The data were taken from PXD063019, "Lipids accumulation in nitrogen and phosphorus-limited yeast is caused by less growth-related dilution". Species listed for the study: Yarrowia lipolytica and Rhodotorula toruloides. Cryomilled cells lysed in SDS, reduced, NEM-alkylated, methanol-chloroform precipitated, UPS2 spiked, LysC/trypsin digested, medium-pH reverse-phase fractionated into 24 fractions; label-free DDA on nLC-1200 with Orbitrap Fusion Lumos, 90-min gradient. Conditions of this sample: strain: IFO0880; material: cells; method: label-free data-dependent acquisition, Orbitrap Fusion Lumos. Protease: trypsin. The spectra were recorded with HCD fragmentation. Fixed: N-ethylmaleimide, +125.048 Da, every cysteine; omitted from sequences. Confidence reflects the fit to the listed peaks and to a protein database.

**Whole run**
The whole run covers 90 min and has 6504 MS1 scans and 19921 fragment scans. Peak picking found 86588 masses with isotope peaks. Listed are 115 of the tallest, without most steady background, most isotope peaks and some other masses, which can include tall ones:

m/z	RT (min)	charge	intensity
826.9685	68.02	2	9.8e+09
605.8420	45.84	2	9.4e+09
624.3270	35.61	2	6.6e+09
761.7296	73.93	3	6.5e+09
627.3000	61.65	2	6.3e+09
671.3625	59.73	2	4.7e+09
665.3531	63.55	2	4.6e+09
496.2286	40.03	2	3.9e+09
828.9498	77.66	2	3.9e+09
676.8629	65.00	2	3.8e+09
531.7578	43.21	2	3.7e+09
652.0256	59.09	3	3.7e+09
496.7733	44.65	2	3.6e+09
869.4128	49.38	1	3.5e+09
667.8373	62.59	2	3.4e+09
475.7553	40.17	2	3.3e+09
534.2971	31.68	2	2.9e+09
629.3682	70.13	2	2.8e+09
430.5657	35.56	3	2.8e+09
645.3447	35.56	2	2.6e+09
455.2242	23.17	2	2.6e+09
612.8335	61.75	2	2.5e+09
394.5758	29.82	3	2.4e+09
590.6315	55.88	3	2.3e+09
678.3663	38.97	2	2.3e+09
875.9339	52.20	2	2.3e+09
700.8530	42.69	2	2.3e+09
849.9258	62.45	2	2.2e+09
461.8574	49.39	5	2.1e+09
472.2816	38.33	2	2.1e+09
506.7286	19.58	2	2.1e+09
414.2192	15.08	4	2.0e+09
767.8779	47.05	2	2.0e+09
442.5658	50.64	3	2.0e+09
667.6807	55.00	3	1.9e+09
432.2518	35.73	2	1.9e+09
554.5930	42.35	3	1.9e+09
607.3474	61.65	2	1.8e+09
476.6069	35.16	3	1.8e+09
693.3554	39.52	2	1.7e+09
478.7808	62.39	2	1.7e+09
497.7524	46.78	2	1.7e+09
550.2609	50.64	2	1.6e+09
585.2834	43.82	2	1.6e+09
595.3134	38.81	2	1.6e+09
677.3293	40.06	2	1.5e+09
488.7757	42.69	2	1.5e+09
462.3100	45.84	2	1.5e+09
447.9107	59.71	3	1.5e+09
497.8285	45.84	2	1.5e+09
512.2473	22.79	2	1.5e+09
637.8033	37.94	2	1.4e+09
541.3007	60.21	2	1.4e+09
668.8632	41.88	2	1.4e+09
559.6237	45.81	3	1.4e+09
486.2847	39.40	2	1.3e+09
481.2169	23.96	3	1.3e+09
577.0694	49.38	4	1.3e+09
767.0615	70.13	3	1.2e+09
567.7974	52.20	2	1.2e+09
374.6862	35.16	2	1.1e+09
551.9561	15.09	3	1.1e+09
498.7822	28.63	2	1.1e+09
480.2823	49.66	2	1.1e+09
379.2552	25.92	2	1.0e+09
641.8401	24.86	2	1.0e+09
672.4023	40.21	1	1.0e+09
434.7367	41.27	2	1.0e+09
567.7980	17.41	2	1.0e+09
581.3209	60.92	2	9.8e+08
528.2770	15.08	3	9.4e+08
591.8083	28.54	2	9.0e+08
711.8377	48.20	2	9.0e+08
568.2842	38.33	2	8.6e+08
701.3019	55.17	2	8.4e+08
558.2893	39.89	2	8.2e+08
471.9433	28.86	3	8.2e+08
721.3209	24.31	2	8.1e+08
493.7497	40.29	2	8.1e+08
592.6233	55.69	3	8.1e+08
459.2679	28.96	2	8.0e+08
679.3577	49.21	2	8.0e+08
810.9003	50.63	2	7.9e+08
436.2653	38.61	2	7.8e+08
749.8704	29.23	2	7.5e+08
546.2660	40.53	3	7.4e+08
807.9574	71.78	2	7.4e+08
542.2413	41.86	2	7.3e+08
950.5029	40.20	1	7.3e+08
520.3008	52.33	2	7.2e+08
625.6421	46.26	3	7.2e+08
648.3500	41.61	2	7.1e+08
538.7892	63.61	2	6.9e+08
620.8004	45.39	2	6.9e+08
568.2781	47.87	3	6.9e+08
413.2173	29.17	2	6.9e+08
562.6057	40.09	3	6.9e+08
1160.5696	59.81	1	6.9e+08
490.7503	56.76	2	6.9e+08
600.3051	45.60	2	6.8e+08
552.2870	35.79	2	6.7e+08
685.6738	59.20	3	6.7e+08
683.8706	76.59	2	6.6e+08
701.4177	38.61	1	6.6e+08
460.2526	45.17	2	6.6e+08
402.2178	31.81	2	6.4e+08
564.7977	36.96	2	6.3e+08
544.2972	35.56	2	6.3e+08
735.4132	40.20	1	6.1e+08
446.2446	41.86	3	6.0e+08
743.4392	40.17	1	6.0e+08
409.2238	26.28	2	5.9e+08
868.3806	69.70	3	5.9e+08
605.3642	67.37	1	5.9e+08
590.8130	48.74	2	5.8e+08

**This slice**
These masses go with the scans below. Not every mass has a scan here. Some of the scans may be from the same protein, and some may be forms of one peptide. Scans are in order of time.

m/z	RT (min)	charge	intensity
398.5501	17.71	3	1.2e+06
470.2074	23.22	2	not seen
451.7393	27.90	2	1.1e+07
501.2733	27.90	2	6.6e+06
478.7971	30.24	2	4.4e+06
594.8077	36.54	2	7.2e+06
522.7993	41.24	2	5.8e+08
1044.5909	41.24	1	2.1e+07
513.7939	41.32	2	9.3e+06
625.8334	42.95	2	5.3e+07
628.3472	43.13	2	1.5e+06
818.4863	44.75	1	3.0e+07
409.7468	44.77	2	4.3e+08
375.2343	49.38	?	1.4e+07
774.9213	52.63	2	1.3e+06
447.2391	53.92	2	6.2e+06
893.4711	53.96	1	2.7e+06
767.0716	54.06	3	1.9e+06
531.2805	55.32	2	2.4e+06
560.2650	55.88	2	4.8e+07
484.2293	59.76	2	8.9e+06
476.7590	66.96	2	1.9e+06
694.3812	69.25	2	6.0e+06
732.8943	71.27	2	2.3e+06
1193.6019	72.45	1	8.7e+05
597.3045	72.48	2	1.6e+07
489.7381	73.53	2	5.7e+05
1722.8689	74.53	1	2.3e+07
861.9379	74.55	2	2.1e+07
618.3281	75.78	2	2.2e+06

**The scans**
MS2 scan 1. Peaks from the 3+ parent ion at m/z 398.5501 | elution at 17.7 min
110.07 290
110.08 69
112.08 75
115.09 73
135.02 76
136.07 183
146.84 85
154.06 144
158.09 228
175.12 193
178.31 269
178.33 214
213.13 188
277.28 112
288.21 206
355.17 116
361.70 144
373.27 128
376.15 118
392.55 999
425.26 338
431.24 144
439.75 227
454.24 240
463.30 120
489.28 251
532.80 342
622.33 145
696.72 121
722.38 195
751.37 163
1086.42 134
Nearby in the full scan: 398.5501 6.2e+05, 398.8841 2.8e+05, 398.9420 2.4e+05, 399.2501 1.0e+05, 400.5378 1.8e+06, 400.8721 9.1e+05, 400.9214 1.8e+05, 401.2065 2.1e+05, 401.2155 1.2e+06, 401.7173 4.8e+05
Best candidate: EASRPDLHLR (0.70)
Identified fragments: 392.55 = p-H2O(3+); 532.80 = y9(2+); 425.26 = y3; 110.07 = immonium H; 158.09 = y1-NH3; 175.12 = y1; 213.13 = y3(2+); 751.37 = b7-H2O

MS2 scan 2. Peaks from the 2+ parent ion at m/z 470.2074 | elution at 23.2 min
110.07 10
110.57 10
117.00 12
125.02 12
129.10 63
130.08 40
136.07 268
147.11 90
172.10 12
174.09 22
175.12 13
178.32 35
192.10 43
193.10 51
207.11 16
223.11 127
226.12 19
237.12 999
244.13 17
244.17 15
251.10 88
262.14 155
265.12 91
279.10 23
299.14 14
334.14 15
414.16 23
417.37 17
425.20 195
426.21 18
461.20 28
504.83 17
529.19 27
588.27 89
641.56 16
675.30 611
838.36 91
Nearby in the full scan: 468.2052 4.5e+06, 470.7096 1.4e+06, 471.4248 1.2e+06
Best candidate: TYSYYDK (0.99)
Identified fragments: 237.12 = a2; 675.30 = y5; 136.07 = immonium Y; 425.20 = y3; 262.14 = y2; 223.11 = internal YS-CO; 838.36 = y6; 265.12 = b2; 147.11 = y1; 588.27 = y4; 251.10 = internal YS; 129.10 = y1-H2O; 130.08 = y1-NH3; 461.20 = p-H2O(2+); 529.19 = internal SYYD; 279.10 = internal YD; 414.16 = internal YSY; 244.13 = y2-H2O; 334.14 = b3-H2O

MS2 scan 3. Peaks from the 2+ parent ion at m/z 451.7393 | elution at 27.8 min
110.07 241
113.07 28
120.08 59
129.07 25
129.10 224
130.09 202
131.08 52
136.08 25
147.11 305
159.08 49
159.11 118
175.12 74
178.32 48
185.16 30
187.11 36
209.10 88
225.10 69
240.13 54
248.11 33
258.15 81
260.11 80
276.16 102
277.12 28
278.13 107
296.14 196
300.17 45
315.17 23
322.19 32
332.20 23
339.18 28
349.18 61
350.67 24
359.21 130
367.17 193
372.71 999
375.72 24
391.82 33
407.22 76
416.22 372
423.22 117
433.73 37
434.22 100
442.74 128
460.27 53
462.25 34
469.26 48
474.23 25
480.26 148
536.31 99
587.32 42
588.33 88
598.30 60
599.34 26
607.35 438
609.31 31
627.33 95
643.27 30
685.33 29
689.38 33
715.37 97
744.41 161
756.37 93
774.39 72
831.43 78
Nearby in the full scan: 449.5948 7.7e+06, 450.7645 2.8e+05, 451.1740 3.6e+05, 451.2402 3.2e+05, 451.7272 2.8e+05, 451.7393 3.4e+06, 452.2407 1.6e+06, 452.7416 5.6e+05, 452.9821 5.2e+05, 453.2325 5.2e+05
Best candidate: ASHALFEK (0.99)
Identified fragments: 372.71 = y6(2+); 607.35 = y5; 416.22 = y7(2+); 147.11 = y1; 110.07 = immonium H; 129.10 = y1-H2O; 130.09 = y1-NH3; 296.14 = b3; 367.17 = b4; 744.41 = y6; 480.26 = b5; 442.74 = p-H2O(2+); 423.22 = y3; 278.13 = b3-H2O; 276.16 = y2; 536.31 = y4; 627.33 = b6; 756.37 = b7; 209.10 = internal HA; 258.15 = y2-H2O; 407.22 = y7-H2O(2+); 225.10 = internal SH; 120.08 = immonium F; 131.08 = a2; 159.08 = b2; 469.26 = internal HALF; 462.25 = b5-H2O; 322.19 = internal HAL; 277.12 = internal FE; 339.18 = a4; 599.34 = a6; 332.20 = internal ALF

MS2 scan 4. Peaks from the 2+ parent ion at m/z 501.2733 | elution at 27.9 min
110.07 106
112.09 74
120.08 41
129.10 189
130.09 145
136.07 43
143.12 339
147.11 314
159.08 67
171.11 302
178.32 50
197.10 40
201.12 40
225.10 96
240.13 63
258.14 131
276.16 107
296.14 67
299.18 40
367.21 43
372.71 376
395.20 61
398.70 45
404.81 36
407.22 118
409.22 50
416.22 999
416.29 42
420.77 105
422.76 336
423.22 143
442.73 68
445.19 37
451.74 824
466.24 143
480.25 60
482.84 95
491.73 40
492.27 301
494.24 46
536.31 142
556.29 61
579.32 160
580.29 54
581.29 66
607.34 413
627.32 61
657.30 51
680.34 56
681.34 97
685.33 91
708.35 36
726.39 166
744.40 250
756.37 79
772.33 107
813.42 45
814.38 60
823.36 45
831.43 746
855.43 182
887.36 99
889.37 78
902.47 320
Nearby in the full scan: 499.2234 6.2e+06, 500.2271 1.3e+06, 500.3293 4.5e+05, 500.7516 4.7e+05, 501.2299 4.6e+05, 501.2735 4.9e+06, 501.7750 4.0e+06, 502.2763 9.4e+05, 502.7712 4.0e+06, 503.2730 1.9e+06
Relative to scan 3, the neutral mass is about 99.07 Da heavier. The two peak together, so the shorter may have broken off the longer in the ion source. The peaks in common include scan 3's y1, y2, y3, y4, y5, y6, y6(2+) and y7(2+). Shifted by that mass: scan 3's b2 to 258.14 (b3 here), b3 to 395.20 (b4 here), b4 to 466.24 (b5 here), b5 to 579.32 (b6 here), b6 to 726.39 (b7 here).
Best candidate: VASHALFEK (0.99)
Identified fragments: 416.22 = y7(2+); 451.74 = y8(2+); 831.43 = y7; 607.34 = y5; 372.71 = y6(2+); 143.12 = a2; 902.47 = y8; 147.11 = y1; 171.11 = b2; 492.27 = p-H2O(2+); 744.40 = y6; 129.10 = y1-H2O; 855.43 = b8; 726.39 = b7; 579.32 = b6; 130.09 = y1-NH3; 466.24 = b5; 423.22 = y3; 536.31 = y4; 258.14 = b3; 407.22 = y7-H2O(2+); 276.16 = y2; 110.07 = immonium H; 225.10 = internal SH; 442.73 = y8-H2O(2+); 296.14 = internal ASH; 159.08 = internal AS; 240.13 = b3-H2O; 395.20 = b4; 409.22 = internal SHAL; 813.42 = y7-H2O; 367.21 = a4; 120.08 = immonium F; 197.10 = internal SH-CO

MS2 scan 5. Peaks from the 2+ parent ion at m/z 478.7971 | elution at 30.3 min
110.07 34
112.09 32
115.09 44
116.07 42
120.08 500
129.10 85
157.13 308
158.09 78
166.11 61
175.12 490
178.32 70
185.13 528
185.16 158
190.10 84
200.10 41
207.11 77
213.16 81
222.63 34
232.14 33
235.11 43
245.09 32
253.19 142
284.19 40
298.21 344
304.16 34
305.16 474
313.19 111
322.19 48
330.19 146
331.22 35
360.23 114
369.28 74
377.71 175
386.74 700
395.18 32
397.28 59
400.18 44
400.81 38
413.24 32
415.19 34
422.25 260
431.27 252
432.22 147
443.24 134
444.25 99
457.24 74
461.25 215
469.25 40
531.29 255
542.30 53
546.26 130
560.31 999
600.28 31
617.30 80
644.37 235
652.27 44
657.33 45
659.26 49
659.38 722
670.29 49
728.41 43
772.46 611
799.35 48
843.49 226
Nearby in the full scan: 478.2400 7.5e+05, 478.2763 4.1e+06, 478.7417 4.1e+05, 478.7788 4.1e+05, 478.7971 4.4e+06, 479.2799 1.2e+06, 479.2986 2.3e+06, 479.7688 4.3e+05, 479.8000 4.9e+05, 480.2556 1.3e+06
Best candidate: LALVEAGRK (0.95)
Identified fragments: 560.31 = y5; 659.38 = y6; 386.74 = y7(2+); 772.46 = y7; 185.13 = b2; 298.21 = b3; 157.13 = a2; 422.25 = y8(2+); 431.27 = y4; 843.49 = y8; 185.16 = internal LV-CO; 330.19 = y6(2+); 360.23 = y3; 129.10 = y1-H2O; 213.16 = internal LV; 369.28 = a4; 397.28 = b4; 542.30 = y5-H2O; 284.19 = internal ALV; 112.09 = immonium R-NH3
Probably co-isolated: SWHTGTFANQER [z=3] - 175.12 = y1; 432.22 = y3; 546.26 = y4; 617.30 = y5; 670.29 = b6

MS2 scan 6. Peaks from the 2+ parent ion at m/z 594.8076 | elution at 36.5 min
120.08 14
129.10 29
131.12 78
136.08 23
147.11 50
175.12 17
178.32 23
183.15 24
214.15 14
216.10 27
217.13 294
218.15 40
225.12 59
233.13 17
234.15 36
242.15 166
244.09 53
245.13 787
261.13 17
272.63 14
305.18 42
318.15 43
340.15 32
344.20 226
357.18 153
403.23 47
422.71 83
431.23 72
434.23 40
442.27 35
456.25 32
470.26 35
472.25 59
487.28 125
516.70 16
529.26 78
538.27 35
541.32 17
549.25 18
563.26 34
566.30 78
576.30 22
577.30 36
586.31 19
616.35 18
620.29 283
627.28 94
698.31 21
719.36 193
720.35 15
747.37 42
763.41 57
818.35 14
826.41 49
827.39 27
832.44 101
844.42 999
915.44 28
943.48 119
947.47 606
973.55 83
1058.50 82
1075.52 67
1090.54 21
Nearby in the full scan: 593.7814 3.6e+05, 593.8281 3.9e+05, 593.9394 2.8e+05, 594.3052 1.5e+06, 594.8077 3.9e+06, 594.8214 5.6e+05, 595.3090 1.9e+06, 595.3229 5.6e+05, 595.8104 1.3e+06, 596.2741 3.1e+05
Best candidate: IQDLVGEEASK (0.99)
Identified fragments: 947.47 = y9; 620.29 = y6; 719.36 = y7; 242.15 = b2; 357.18 = b3; 832.44 = y8; 1058.50 = y10-NH3; 529.26 = y10-H2O(2+); 1075.52 = y10; 225.12 = b2-NH3; 147.11 = y1; 305.18 = y3; 434.23 = y4; 234.15 = y2; 442.27 = a4; 538.27 = y10(2+); 470.26 = b4; 563.26 = y5; 456.25 = internal QDLV; 340.15 = b3-NH3; 129.10 = y1-H2O; 214.15 = a2

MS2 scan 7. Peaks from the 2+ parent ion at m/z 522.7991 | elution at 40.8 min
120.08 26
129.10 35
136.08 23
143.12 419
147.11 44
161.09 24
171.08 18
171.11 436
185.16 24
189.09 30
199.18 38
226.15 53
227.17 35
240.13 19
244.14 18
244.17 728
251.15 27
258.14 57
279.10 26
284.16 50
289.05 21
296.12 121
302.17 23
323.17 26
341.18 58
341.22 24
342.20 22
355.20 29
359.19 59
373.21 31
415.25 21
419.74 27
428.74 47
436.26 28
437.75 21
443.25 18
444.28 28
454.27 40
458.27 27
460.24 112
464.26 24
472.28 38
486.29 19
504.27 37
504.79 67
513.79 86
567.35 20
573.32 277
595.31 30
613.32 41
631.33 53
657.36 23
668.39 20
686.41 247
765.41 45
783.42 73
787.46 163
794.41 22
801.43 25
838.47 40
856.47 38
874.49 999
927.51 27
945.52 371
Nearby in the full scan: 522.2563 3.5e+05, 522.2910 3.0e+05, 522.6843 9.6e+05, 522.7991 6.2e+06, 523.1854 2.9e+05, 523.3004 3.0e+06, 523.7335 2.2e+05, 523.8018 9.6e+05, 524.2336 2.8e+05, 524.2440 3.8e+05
Best candidate: VASTLLTDPK (0.99)
Identified fragments: 874.49 = y8; 244.17 = y2; 171.11 = b2; 143.12 = a2; 945.52 = y9; 573.32 = y5; 686.41 = b7; 787.46 = y7; 460.24 = y4; 513.79 = p-H2O(2+); 783.42 = b8-H2O; 359.19 = b4; 341.18 = b4-H2O; 258.14 = b3; 226.15 = y2-H2O; 284.16 = internal STL-H2O; 428.74 = y8-H2O(2+); 147.11 = y1; 454.27 = b5-H2O; 856.47 = y8-H2O; 199.18 = internal LL-CO; 472.28 = b5; 227.17 = internal LL; 129.10 = y1-H2O; 373.21 = internal ASTL; 189.09 = internal ST; 444.28 = a5; 927.51 = y9-H2O; 801.43 = b8; 464.26 = y9-H2O(2+); 161.09 = internal ST-CO; 302.17 = internal STL; 437.75 = y8(2+); 415.25 = internal STLL; 567.35 = b6-H2O; 668.39 = b7-H2O; 240.13 = b3-H2O; 171.08 = internal ST-H2O; 443.25 = internal LLTD

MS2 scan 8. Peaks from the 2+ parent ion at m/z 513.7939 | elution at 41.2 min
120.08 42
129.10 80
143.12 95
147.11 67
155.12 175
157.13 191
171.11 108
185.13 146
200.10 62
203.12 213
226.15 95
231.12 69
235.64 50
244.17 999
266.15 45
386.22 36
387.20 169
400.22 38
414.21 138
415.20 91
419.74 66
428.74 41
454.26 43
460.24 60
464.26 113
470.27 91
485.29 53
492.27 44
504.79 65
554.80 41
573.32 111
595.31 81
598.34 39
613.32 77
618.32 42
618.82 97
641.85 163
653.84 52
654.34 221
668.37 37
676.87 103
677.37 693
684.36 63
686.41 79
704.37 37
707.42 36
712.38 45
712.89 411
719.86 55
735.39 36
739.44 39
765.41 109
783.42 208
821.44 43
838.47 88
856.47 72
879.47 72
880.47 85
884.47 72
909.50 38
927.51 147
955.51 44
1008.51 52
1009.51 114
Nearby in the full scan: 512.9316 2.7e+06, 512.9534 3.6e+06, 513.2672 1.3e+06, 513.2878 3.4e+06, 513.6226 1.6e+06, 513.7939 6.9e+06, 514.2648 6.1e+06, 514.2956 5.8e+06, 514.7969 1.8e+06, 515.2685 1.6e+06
Compared with scan 7, this peptide measures about 18.01 Da lighter. The peaks in common include scan 7's b2, y1, y2, y4 and y5. Shifted by that mass, divided by the ion's charge: that scan's b5 to 454.26, b8 to 783.42, y8 to 856.47, y8(2+) to 428.74, y9 to 927.51.
Best candidate: VAST[-18.0106]LLTDPK (0.55); VAS[-18.0106]TLLTDPK (0.35)
Positional isomers that this scan does not fully resolve.
Identified fragments (top candidate): 244.17 = y2; 783.42 = b8; 927.51 = y9; 464.26 = y9(2+); 573.32 = y5; 765.41 = b8-H2O; 171.11 = b2; 226.15 = y2-H2O; 143.12 = a2; 838.47 = y8-H2O; 129.10 = y1-H2O; 686.41 = y6; 856.47 = y8; 147.11 = y1; 419.74 = y8-H2O(2+); 504.79 = p-H2O(2+); 460.24 = y4; 454.26 = b5; 428.74 = y8(2+); 909.50 = y9-H2O

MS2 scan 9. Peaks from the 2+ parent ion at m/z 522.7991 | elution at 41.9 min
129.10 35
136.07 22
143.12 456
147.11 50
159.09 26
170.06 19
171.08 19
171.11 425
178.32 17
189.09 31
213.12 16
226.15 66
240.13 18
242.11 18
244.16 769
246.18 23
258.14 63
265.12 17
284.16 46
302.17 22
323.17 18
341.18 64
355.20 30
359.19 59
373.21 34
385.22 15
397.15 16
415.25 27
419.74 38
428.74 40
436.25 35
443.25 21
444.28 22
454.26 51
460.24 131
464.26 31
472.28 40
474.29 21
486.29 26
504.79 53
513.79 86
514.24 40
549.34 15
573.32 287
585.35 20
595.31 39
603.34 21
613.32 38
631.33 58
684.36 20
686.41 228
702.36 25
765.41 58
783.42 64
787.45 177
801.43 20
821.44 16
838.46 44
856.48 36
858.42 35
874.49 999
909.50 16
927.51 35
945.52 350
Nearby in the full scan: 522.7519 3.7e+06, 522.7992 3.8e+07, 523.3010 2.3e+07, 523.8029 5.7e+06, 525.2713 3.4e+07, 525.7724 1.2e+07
Same precursor as scan 7. Shared peaks include scan 7's b8, y1, y2, y4, y5, y7, y8 and y9.
Best candidate: VASTLLTDPK (0.99)
Identified fragments: 874.49 = y8; 244.16 = y2; 143.12 = a2; 171.11 = b2; 945.52 = y9; 573.32 = y5; 686.41 = b7; 787.45 = y7; 460.24 = y4; 513.79 = p-H2O(2+); 226.15 = y2-H2O; 341.18 = b4-H2O; 783.42 = b8-H2O; 258.14 = b3; 359.19 = b4; 454.26 = b5-H2O; 147.11 = y1; 284.16 = internal STL-H2O; 472.28 = b5; 428.74 = y8-H2O(2+); 856.48 = y8-H2O; 129.10 = y1-H2O; 927.51 = y9-H2O; 373.21 = internal ASTL; 189.09 = internal ST; 464.26 = y9-H2O(2+); 415.25 = internal STLL; 302.17 = internal STL; 444.28 = a5; 443.25 = internal LLTD; 801.43 = b8; 585.35 = b6; 171.08 = internal ST-H2O; 240.13 = b3-H2O; 385.22 = y7-H2O(2+)

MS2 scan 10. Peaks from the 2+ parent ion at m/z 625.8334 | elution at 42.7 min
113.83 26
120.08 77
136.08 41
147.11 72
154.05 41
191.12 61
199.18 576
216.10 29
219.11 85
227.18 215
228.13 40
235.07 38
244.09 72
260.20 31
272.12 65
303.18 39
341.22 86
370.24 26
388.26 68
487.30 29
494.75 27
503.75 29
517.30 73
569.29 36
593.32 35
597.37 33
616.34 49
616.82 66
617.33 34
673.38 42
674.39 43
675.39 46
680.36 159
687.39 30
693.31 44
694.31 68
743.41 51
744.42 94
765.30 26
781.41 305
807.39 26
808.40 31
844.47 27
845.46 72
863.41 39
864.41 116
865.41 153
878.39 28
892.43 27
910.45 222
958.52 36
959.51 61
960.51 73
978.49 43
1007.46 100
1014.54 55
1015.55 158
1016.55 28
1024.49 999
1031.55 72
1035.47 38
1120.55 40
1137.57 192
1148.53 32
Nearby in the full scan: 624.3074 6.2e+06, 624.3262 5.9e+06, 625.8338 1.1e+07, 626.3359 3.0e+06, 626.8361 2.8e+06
Best candidate: ILNETYEQIK (0.99)
Identified fragments: 1024.49 = y8; 199.18 = a2; 781.41 = y6; 910.45 = y7; 227.18 = b2; 1137.57 = y9; 680.36 = y5; 1007.46 = y8-NH3; 341.22 = b3; 517.30 = y4; 244.09 = internal NE; 147.11 = y1; 388.26 = y3; 136.08 = immonium Y; 1120.55 = y9-NH3; 228.13 = internal LN; 863.41 = b7; 569.29 = y9(2+); 260.20 = y2; 503.75 = y8-H2O(2+); 216.10 = internal NE-CO; 892.43 = y7-H2O; 370.24 = y3-H2O

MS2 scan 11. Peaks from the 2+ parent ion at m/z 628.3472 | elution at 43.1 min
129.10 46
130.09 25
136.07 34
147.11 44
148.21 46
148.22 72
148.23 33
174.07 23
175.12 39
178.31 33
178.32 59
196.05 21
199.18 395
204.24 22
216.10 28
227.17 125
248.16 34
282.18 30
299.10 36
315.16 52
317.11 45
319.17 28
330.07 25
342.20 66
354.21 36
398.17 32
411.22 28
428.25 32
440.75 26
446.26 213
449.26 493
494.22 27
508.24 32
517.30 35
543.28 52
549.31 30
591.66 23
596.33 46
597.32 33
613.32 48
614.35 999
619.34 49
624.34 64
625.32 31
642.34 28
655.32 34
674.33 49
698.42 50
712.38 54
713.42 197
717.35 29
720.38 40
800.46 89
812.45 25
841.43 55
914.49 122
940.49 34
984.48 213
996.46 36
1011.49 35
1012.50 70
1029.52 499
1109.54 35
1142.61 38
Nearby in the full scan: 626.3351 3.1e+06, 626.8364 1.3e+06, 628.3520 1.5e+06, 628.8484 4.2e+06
Best candidate: LLDNSVPAPTTK (0.99)
Identified fragments: 614.35 = y6; 1029.52 = y10; 199.18 = a2; 446.26 = y4; 713.42 = y7; 227.17 = b2; 914.49 = y9; 800.46 = y8; 1012.50 = y10-NH3; 342.20 = b3; 624.34 = b6-H2O; 543.28 = b5; 619.34 = p-H2O(2+); 129.10 = y1-H2O; 317.11 = internal DNS; 147.11 = y1; 1142.61 = y11; 299.10 = internal DNS-H2O; 517.30 = y5; 248.16 = y2; 597.32 = y6-NH3; 428.25 = y4-H2O; 625.32 = b6-NH3; 642.34 = b6; 130.09 = y1-NH3

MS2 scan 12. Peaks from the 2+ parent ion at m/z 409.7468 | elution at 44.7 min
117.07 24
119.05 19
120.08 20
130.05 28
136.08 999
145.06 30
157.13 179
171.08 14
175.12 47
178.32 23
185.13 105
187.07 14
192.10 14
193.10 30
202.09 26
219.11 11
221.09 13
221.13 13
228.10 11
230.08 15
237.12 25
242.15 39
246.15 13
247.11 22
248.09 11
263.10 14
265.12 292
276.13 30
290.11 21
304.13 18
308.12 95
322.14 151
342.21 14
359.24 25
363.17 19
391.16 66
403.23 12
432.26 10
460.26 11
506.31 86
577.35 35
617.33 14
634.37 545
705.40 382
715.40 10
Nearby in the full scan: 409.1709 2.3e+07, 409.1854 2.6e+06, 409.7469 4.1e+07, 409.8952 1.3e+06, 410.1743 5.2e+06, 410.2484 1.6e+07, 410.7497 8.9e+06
Best candidate: IAGAFLAR (0.99)
Identified fragments: 634.37 = y6; 705.40 = y7; 157.13 = a2; 185.13 = b2; 506.31 = y4; 175.12 = y1; 242.15 = b3; 577.35 = y5; 276.13 = internal GAF; 359.24 = y3; 120.08 = immonium F; 342.21 = y3-NH3; 246.15 = y2; 219.11 = internal AF; 460.26 = b5; 432.26 = a5

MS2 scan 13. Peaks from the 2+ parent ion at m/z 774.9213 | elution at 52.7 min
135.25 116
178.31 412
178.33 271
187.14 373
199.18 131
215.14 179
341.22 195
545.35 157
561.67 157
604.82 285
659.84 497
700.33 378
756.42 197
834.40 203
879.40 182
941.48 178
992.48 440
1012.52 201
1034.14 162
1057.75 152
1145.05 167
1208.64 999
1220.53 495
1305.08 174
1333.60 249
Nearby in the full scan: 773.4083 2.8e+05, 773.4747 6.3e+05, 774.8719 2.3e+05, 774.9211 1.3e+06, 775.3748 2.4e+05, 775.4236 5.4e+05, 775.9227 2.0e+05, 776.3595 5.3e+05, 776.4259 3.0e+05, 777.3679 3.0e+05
Best candidate: LVQPVAQIPDSPER (0.90)
Identified fragments: 1208.64 = y11; 659.84 = y12-H2O(2+); 700.33 = y6; 604.82 = y11(2+); 1012.52 = y9; 341.22 = b3; 941.48 = y8

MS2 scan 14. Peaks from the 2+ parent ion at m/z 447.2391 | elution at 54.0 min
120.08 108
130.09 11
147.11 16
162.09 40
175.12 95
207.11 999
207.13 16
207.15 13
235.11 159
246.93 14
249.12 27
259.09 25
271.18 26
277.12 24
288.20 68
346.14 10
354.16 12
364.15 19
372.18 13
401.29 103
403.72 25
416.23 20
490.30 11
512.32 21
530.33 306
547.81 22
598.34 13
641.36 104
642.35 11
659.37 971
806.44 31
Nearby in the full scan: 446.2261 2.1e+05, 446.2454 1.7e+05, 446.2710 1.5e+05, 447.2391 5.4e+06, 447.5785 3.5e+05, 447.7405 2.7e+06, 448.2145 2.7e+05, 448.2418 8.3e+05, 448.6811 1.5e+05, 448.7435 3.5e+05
Best candidate: SFEEILR (0.99)
Identified fragments: 207.11 = a2; 659.37 = y5; 530.33 = y4; 235.11 = b2; 120.08 = immonium F; 641.36 = y5-H2O; 401.29 = y3; 175.12 = y1; 288.20 = y2; 806.44 = y6; 249.12 = internal FE-CO; 271.18 = y2-NH3; 403.72 = y6(2+); 259.09 = internal EE; 277.12 = internal FE; 512.32 = y4-H2O; 364.15 = b3; 372.18 = internal EEI; 354.16 = internal EEI-H2O; 642.35 = y5-NH3; 346.14 = b3-H2O

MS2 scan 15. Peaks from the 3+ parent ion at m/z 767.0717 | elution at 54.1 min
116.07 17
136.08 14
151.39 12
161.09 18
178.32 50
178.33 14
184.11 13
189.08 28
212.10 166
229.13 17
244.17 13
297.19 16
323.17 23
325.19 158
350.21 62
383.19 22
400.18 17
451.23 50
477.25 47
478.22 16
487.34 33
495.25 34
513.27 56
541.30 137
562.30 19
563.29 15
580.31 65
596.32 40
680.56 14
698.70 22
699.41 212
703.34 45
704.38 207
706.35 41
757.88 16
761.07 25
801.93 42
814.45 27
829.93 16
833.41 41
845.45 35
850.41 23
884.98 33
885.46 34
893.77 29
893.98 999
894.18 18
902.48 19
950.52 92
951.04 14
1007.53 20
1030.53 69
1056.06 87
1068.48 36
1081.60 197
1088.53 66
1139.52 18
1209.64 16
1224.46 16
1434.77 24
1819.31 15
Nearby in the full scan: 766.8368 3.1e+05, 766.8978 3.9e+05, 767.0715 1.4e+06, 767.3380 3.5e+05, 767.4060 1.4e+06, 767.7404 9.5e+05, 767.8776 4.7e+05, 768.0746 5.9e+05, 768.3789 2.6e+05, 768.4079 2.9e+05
Best candidate: STPNLPSAPPQQPGLDPDIARK (0.99)
Identified fragments: 893.98 = y17(2+); 699.41 = y6; 704.38 = y20(3+); 1081.60 = y10; 212.10 = internal PN; 325.19 = internal PNL; 541.30 = y10(2+); 950.52 = y18(2+); 1056.06 = y20(2+); 580.31 = internal PNLPSA; 350.21 = y6(2+); 513.27 = b5; 451.23 = internal PPQQ; 801.93 = y15(2+); 596.32 = y11-H2O(2+); 845.45 = y16(2+); 495.25 = b5-H2O; 885.46 = y17-NH3(2+); 884.98 = y17-H2O(2+); 487.34 = y4; 189.08 = b2; 814.45 = y7; 761.07 = p-H2O(3+); 1434.77 = y13; 383.19 = internal PGLD; 1007.53 = y19(2+); 161.09 = a2; 400.18 = b4; 1209.64 = y11; 244.17 = y4(2+); 184.11 = internal PN-CO

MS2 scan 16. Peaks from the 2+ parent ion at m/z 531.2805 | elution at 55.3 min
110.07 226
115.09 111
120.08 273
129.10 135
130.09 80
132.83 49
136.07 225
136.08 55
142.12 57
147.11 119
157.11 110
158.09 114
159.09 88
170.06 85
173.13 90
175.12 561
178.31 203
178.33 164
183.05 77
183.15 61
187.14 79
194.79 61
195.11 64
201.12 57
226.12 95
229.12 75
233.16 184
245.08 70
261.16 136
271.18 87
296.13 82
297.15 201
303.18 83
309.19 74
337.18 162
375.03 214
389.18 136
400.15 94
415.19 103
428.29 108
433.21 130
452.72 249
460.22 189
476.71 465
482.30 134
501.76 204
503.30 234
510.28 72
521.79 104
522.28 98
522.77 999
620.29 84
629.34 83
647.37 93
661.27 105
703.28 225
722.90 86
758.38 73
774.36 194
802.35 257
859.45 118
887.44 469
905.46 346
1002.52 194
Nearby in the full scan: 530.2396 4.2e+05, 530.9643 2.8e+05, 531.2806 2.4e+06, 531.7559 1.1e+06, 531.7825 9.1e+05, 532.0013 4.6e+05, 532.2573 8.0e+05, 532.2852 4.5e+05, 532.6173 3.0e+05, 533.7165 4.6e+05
Best candidate: RFECLLR (0.95)
Identified fragments: 522.77 = p-NH3(2+); 175.12 = y1; 887.44 = b6; 905.46 = y6; 120.08 = immonium F; 774.36 = b5; 158.09 = y1-NH3; 157.11 = y1-H2O; 661.27 = b4; 522.28 = p-H2O(2+); 271.18 = y2-NH3; 629.34 = y4; 758.38 = y5

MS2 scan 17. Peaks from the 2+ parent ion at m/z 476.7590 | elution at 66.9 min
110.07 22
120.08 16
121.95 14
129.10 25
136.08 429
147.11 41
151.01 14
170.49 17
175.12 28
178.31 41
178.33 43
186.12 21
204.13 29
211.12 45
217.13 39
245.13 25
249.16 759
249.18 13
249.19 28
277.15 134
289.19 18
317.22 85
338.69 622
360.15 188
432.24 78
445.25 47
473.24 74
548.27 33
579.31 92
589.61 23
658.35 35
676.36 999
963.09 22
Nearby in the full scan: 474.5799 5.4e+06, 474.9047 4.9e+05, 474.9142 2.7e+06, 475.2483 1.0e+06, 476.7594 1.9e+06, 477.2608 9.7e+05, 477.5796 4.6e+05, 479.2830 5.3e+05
Best candidate: YLPFDIGK (0.99)
Identified fragments: 676.36 = y6; 249.16 = a2; 338.69 = y6(2+); 136.08 = immonium Y; 360.15 = internal PFD; 277.15 = b2; 579.31 = y5; 317.22 = y3; 432.24 = y4; 473.24 = internal LPFD; 147.11 = y1; 217.13 = internal PF-CO; 658.35 = y6-H2O; 204.13 = y2; 129.10 = y1-H2O; 245.13 = internal PF; 186.12 = y2-H2O; 120.08 = immonium F

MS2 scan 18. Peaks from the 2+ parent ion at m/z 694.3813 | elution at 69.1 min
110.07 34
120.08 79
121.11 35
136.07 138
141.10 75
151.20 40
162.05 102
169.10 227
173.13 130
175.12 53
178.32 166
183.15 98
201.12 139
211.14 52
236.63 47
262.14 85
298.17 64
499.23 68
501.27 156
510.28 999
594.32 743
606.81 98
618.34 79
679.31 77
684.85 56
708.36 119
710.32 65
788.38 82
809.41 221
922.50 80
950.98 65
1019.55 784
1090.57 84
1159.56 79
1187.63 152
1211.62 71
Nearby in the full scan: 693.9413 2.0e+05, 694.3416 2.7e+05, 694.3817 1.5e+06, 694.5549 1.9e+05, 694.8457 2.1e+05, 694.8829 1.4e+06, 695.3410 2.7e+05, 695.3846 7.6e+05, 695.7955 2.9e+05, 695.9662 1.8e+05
Best candidate: SLPAPLTSTPFTR (0.99)
Identified fragments: 510.28 = y9(2+); 1019.55 = y9; 594.32 = y11(2+); 169.10 = internal PA; 809.41 = y7; 501.27 = y9-H2O(2+); 1187.63 = y11; 201.12 = b2; 173.13 = a2; 708.36 = y6; 183.15 = internal LP-CO; 922.50 = y8; 120.08 = immonium F; 141.10 = internal PA-CO; 298.17 = b3; 175.12 = y1; 211.14 = internal LP

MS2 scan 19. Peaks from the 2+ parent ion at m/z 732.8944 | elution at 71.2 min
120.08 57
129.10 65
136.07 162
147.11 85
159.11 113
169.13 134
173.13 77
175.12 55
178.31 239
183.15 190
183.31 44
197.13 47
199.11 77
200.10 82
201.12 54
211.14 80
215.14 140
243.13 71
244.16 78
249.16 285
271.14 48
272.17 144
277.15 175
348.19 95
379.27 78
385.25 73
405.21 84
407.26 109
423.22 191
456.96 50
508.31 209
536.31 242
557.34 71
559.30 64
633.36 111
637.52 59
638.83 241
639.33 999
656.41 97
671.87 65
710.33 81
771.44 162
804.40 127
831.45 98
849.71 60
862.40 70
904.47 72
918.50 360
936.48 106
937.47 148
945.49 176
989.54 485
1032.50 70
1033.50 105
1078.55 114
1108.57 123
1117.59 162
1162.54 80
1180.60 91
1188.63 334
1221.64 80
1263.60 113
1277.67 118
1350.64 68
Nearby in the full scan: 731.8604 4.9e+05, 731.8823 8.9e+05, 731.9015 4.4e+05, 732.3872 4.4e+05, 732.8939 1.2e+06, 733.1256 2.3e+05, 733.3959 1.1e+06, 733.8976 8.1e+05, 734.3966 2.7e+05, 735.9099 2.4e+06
Best candidate: LYAQAFDVTALPR (0.99)
Identified fragments: 989.54 = y9; 918.50 = y8; 1188.63 = y11; 249.16 = a2; 277.15 = b2; 771.44 = y7; 136.07 = immonium Y; 1117.59 = y10; 272.17 = y2; 656.41 = y6; 348.19 = b3; 385.25 = y3; 557.34 = y5; 559.30 = y10(2+); 120.08 = immonium F; 175.12 = y1; 271.14 = internal AQA

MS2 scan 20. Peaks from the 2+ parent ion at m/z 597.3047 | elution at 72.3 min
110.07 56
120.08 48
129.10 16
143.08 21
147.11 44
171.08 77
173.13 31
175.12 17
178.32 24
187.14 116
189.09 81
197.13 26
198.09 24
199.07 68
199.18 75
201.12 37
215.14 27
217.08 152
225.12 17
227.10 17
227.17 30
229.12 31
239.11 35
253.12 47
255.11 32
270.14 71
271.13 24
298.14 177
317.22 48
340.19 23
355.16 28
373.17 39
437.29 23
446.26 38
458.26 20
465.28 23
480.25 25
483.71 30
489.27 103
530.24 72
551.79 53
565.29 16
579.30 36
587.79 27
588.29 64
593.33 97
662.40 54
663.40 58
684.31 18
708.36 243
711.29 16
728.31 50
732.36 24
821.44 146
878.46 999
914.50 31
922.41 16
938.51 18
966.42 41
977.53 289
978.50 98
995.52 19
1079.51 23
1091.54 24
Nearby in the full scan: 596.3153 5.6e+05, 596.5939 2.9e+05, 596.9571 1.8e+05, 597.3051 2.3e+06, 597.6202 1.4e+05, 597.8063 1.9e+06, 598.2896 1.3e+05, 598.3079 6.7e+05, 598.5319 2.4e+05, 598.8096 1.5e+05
Best candidate: N[+0.9840]TVGLDFEGLK (0.98)
Identified fragments: 878.46 = y8; 977.53 = y9; 708.36 = y6; 298.14 = b3-H2O; 217.08 = b2; 821.44 = y7; 489.27 = y9(2+); 593.33 = y5; 189.09 = a2; 199.07 = b2-H2O; 588.29 = p-H2O(2+); 317.22 = y3; 120.08 = immonium F; 147.11 = y1; 373.17 = b4; 446.26 = y4; 201.12 = internal TV; 229.12 = internal LD; 173.13 = internal TV-CO; 355.16 = b4-H2O; 129.10 = y1-H2O

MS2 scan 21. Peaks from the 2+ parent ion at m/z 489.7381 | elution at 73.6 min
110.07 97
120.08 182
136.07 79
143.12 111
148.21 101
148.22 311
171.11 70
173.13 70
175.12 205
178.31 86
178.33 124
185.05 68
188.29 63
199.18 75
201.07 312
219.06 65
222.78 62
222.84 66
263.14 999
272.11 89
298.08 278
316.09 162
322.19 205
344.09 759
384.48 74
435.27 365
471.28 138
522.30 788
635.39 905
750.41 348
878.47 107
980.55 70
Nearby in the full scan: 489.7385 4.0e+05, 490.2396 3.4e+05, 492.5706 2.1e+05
Best candidate: CDLSLFR (0.99)
Identified fragments: 635.39 = y5; 522.30 = y4; 344.09 = b2; 435.27 = y3; 750.41 = y6; 201.07 = a1; 175.12 = y1; 322.19 = y2; 120.08 = immonium F; 316.09 = a2

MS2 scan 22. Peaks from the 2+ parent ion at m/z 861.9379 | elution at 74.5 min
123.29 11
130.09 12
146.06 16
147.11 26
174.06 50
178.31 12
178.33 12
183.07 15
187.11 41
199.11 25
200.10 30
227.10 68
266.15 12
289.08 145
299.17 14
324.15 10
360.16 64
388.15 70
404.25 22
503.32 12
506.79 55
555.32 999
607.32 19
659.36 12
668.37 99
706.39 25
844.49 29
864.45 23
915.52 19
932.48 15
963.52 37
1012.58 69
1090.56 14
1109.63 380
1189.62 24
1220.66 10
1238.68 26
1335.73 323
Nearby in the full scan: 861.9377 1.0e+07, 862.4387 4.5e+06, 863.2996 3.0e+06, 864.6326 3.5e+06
Best candidate: [+42.0106]-MDVPEPPAGANVVSAVK (0.99)
Identified fragments: 555.32 = y12(2+); 1109.63 = y12; 1335.73 = y14; 289.08 = b2; 668.37 = y14(2+); 388.15 = b3; 1012.58 = y11; 227.10 = internal PE; 360.16 = a3; 506.79 = y11(2+); 174.06 = b1; 187.11 = internal VS; 200.10 = internal AGA; 844.49 = y9; 147.11 = y1; 1238.68 = y13; 199.11 = internal PE-CO; 404.25 = y4; 915.52 = y10; 146.06 = a1; 659.36 = y14-H2O(2+); 130.09 = y1-NH3; 266.15 = internal PPA; 503.32 = y5; 324.15 = internal PEP; 1220.66 = y13-H2O

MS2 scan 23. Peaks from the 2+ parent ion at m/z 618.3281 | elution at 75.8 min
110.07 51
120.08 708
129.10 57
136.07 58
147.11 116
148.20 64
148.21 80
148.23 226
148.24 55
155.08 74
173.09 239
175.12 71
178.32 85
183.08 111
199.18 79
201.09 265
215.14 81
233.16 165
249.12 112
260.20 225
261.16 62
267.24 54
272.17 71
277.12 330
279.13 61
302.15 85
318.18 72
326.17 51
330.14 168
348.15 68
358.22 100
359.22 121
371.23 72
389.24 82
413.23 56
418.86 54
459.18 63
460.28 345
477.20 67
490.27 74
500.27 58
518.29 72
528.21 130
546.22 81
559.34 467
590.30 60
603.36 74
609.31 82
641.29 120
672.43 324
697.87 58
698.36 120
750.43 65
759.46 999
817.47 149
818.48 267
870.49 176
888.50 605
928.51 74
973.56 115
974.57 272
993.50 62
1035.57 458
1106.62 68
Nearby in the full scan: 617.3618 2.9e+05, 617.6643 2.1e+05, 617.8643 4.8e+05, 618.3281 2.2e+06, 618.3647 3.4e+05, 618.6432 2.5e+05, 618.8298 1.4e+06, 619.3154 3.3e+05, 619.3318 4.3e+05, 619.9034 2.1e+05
Best candidate: EAFESIVAELK (0.99)
Identified fragments: 759.46 = y7; 120.08 = immonium F; 888.50 = y8; 559.34 = y5; 1035.57 = y9; 460.28 = y4; 277.12 = internal FE; 672.43 = y6; 201.09 = b2; 173.09 = a2; 260.20 = y2; 870.49 = y8-H2O; 330.14 = b3-H2O; 147.11 = y1; 249.12 = internal FE-CO; 183.08 = b2-H2O; 389.24 = y3; 546.22 = b5-H2O; 371.23 = y3-H2O; 518.29 = y9(2+); 348.15 = b3; 1106.62 = y10; 477.20 = b4; 459.18 = b4-H2O; 129.10 = y1-H2O

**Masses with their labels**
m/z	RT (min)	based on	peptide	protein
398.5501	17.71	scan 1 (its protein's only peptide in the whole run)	EASRPDLHLR (uncertain)	Uncharacterized protein (A0A1D8N6U0), if the peptide is right (rests on one peptide)
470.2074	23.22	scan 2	TYSYYDK	Aspartate aminotransferase (A0A511KD06)
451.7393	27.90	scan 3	ASHALFEK	MICOS complex subunit MIC60 (A0A511KR48)
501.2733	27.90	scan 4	VASHALFEK	MICOS complex subunit MIC60 (A0A511KR48)
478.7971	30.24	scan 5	LALVEAGRK	RNA binding protein (A0A2T0AGK1)
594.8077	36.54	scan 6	IQDLVGEEASK	RHTO0S03e12618g1_1 (A0A061AM96)
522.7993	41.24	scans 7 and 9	VASTLLTDPK	Aspartate aminotransferase (A0A511KD06)
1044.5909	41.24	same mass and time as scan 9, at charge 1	VASTLLTDPK	Aspartate aminotransferase (A0A511KD06)
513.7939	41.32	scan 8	VAST[-18.0106]LLTDPK (site uncertain)	Aspartate aminotransferase (A0A511KD06)
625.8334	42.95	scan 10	ILNETYEQIK	RHTO0S03e12618g1_1 (A0A061AM96)
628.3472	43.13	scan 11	LLDNSVPAPTTK	Pre-mRNA processing factor 3 (PRP3)-domain containing protein (A0A2T0AEI5)
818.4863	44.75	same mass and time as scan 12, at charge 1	IAGAFLAR	Aspartate aminotransferase (A0A511KD06)
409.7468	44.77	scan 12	IAGAFLAR	Aspartate aminotransferase (A0A511KD06)
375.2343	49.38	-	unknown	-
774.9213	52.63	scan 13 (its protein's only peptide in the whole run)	LVQPVAQIPDSPER	Uncharacterized protein (A0A2T0A0G2) (rests on one peptide)
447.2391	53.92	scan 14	SFEEILR	BY PROTMAP: gi|472586638|gb|EMS24157.1| U2-associated protein SR140 [Rhodosporidium toruloides NP11] gi|647398047|emb|CDR41640.1| RHTO0S06e03752g1_1 [Rhodosporidium toruloides] (A0A0K3C8H0)
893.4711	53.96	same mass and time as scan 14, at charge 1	SFEEILR	BY PROTMAP: gi|472586638|gb|EMS24157.1| U2-associated protein SR140 [Rhodosporidium toruloides NP11] gi|647398047|emb|CDR41640.1| RHTO0S06e03752g1_1 [Rhodosporidium toruloides] (A0A0K3C8H0)
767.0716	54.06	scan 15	STPNLPSAPPQQPGLDPDIARK	Pre-mRNA processing factor 3 (PRP3)-domain containing protein (A0A2T0AEI5)
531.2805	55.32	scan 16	RFECLLR	BY PROTMAP: gi|472586638|gb|EMS24157.1| U2-associated protein SR140 [Rhodosporidium toruloides NP11] gi|647398047|emb|CDR41640.1| RHTO0S06e03752g1_1 [Rhodosporidium toruloides] (A0A0K3C8H0)
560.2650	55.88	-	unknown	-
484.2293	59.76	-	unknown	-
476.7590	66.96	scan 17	YLPFDIGK	BY PROTMAP: gi|472581058|gb|EMS18813.1| Golgi membrane protein [Rhodosporidium toruloides NP11] gi|647403172|emb|CDR49330.1| RHTO0S25e01442g1_1 [Rhodosporidium toruloides] (A0A0K3CHM4)
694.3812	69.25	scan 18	SLPAPLTSTPFTR	RNA binding protein (A0A2T0AGK1)
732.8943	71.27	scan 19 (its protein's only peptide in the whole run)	LYAQAFDVTALPR	FGENESH: predicted gene_10.146 protein (A0A0K3CKI0) (rests on one peptide)
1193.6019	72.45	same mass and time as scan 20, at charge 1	N[+0.9840]TVGLDFEGLK	Aspartate aminotransferase (A0A511KD06)
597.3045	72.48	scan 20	N[+0.9840]TVGLDFEGLK	Aspartate aminotransferase (A0A511KD06)
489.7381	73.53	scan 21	CDLSLFR	Peroxidase (A0A0K3CLV3)
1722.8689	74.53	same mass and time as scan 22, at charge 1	[+42.0106]-MDVPEPPAGANVVSAVK	BY PROTMAP: gi|472581058|gb|EMS18813.1| Golgi membrane protein [Rhodosporidium toruloides NP11] gi|647403172|emb|CDR49330.1| RHTO0S25e01442g1_1 [Rhodosporidium toruloides] (A0A0K3CHM4)
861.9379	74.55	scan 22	[+42.0106]-MDVPEPPAGANVVSAVK	BY PROTMAP: gi|472581058|gb|EMS18813.1| Golgi membrane protein [Rhodosporidium toruloides NP11] gi|647403172|emb|CDR49330.1| RHTO0S25e01442g1_1 [Rhodosporidium toruloides] (A0A0K3CHM4)
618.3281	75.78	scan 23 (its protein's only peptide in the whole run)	EAFESIVAELK	separase (A0A2T0AFF9) (rests on one peptide)

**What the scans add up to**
- Scans 2, 7, 8, 9, 12 and 20: 4 peptides of Aspartate aminotransferase (Rt10032_c05g2275, A0A511KD06). These scans cover residues 132-139, 170-187 and 318-327 of its 425 residues.
- Scans 3 and 4: 2 peptides of MICOS complex subunit MIC60 (Rt10032_c29g6867, A0A511KR48). These scans cover residues 214-222 of its 598 residues.
- Scans 5 and 18: 2 peptides of RNA binding protein (AAT19DRAFT_12557, A0A2T0AGK1). These scans cover residues 182-194 and 536-544 of its 1041 residues.
- Scans 6 and 10: 2 peptides of RHTO0S03e12618g1_1 (RHTO0S_03e12618g, A0A061AM96). These scans cover residues 178-188 and 408-417 of its 444 residues.
- Scans 11 and 15: 2 peptides of Pre-mRNA processing factor 3 (PRP3)-domain containing protein (AAT19DRAFT_13441, A0A2T0AEI5). These scans cover residues 108-129 and 187-198 of its 642 residues.
- Scans 14 and 16: 2 peptides of BY PROTMAP: gi|472586638|gb|EMS24157.1| U2-associated protein SR140 [Rhodosporidium toruloides NP11] gi|647398047|emb|CDR41640.1| RHTO0S06e03752g1_1 [Rhodosporidium toruloides] (FGENESH: predicted gene_3.336, A0A0K3C8H0). These scans cover residues 426-432 and 505-511 of its 816 residues.
- Scans 17 and 22: 2 peptides of BY PROTMAP: gi|472581058|gb|EMS18813.1| Golgi membrane protein [Rhodosporidium toruloides NP11] gi|647403172|emb|CDR49330.1| RHTO0S25e01442g1_1 [Rhodosporidium toruloides] (FGENESH: predicted gene_9.371, A0A0K3CHM4). These scans cover residues 1-17 and 142-149 of its 155 residues.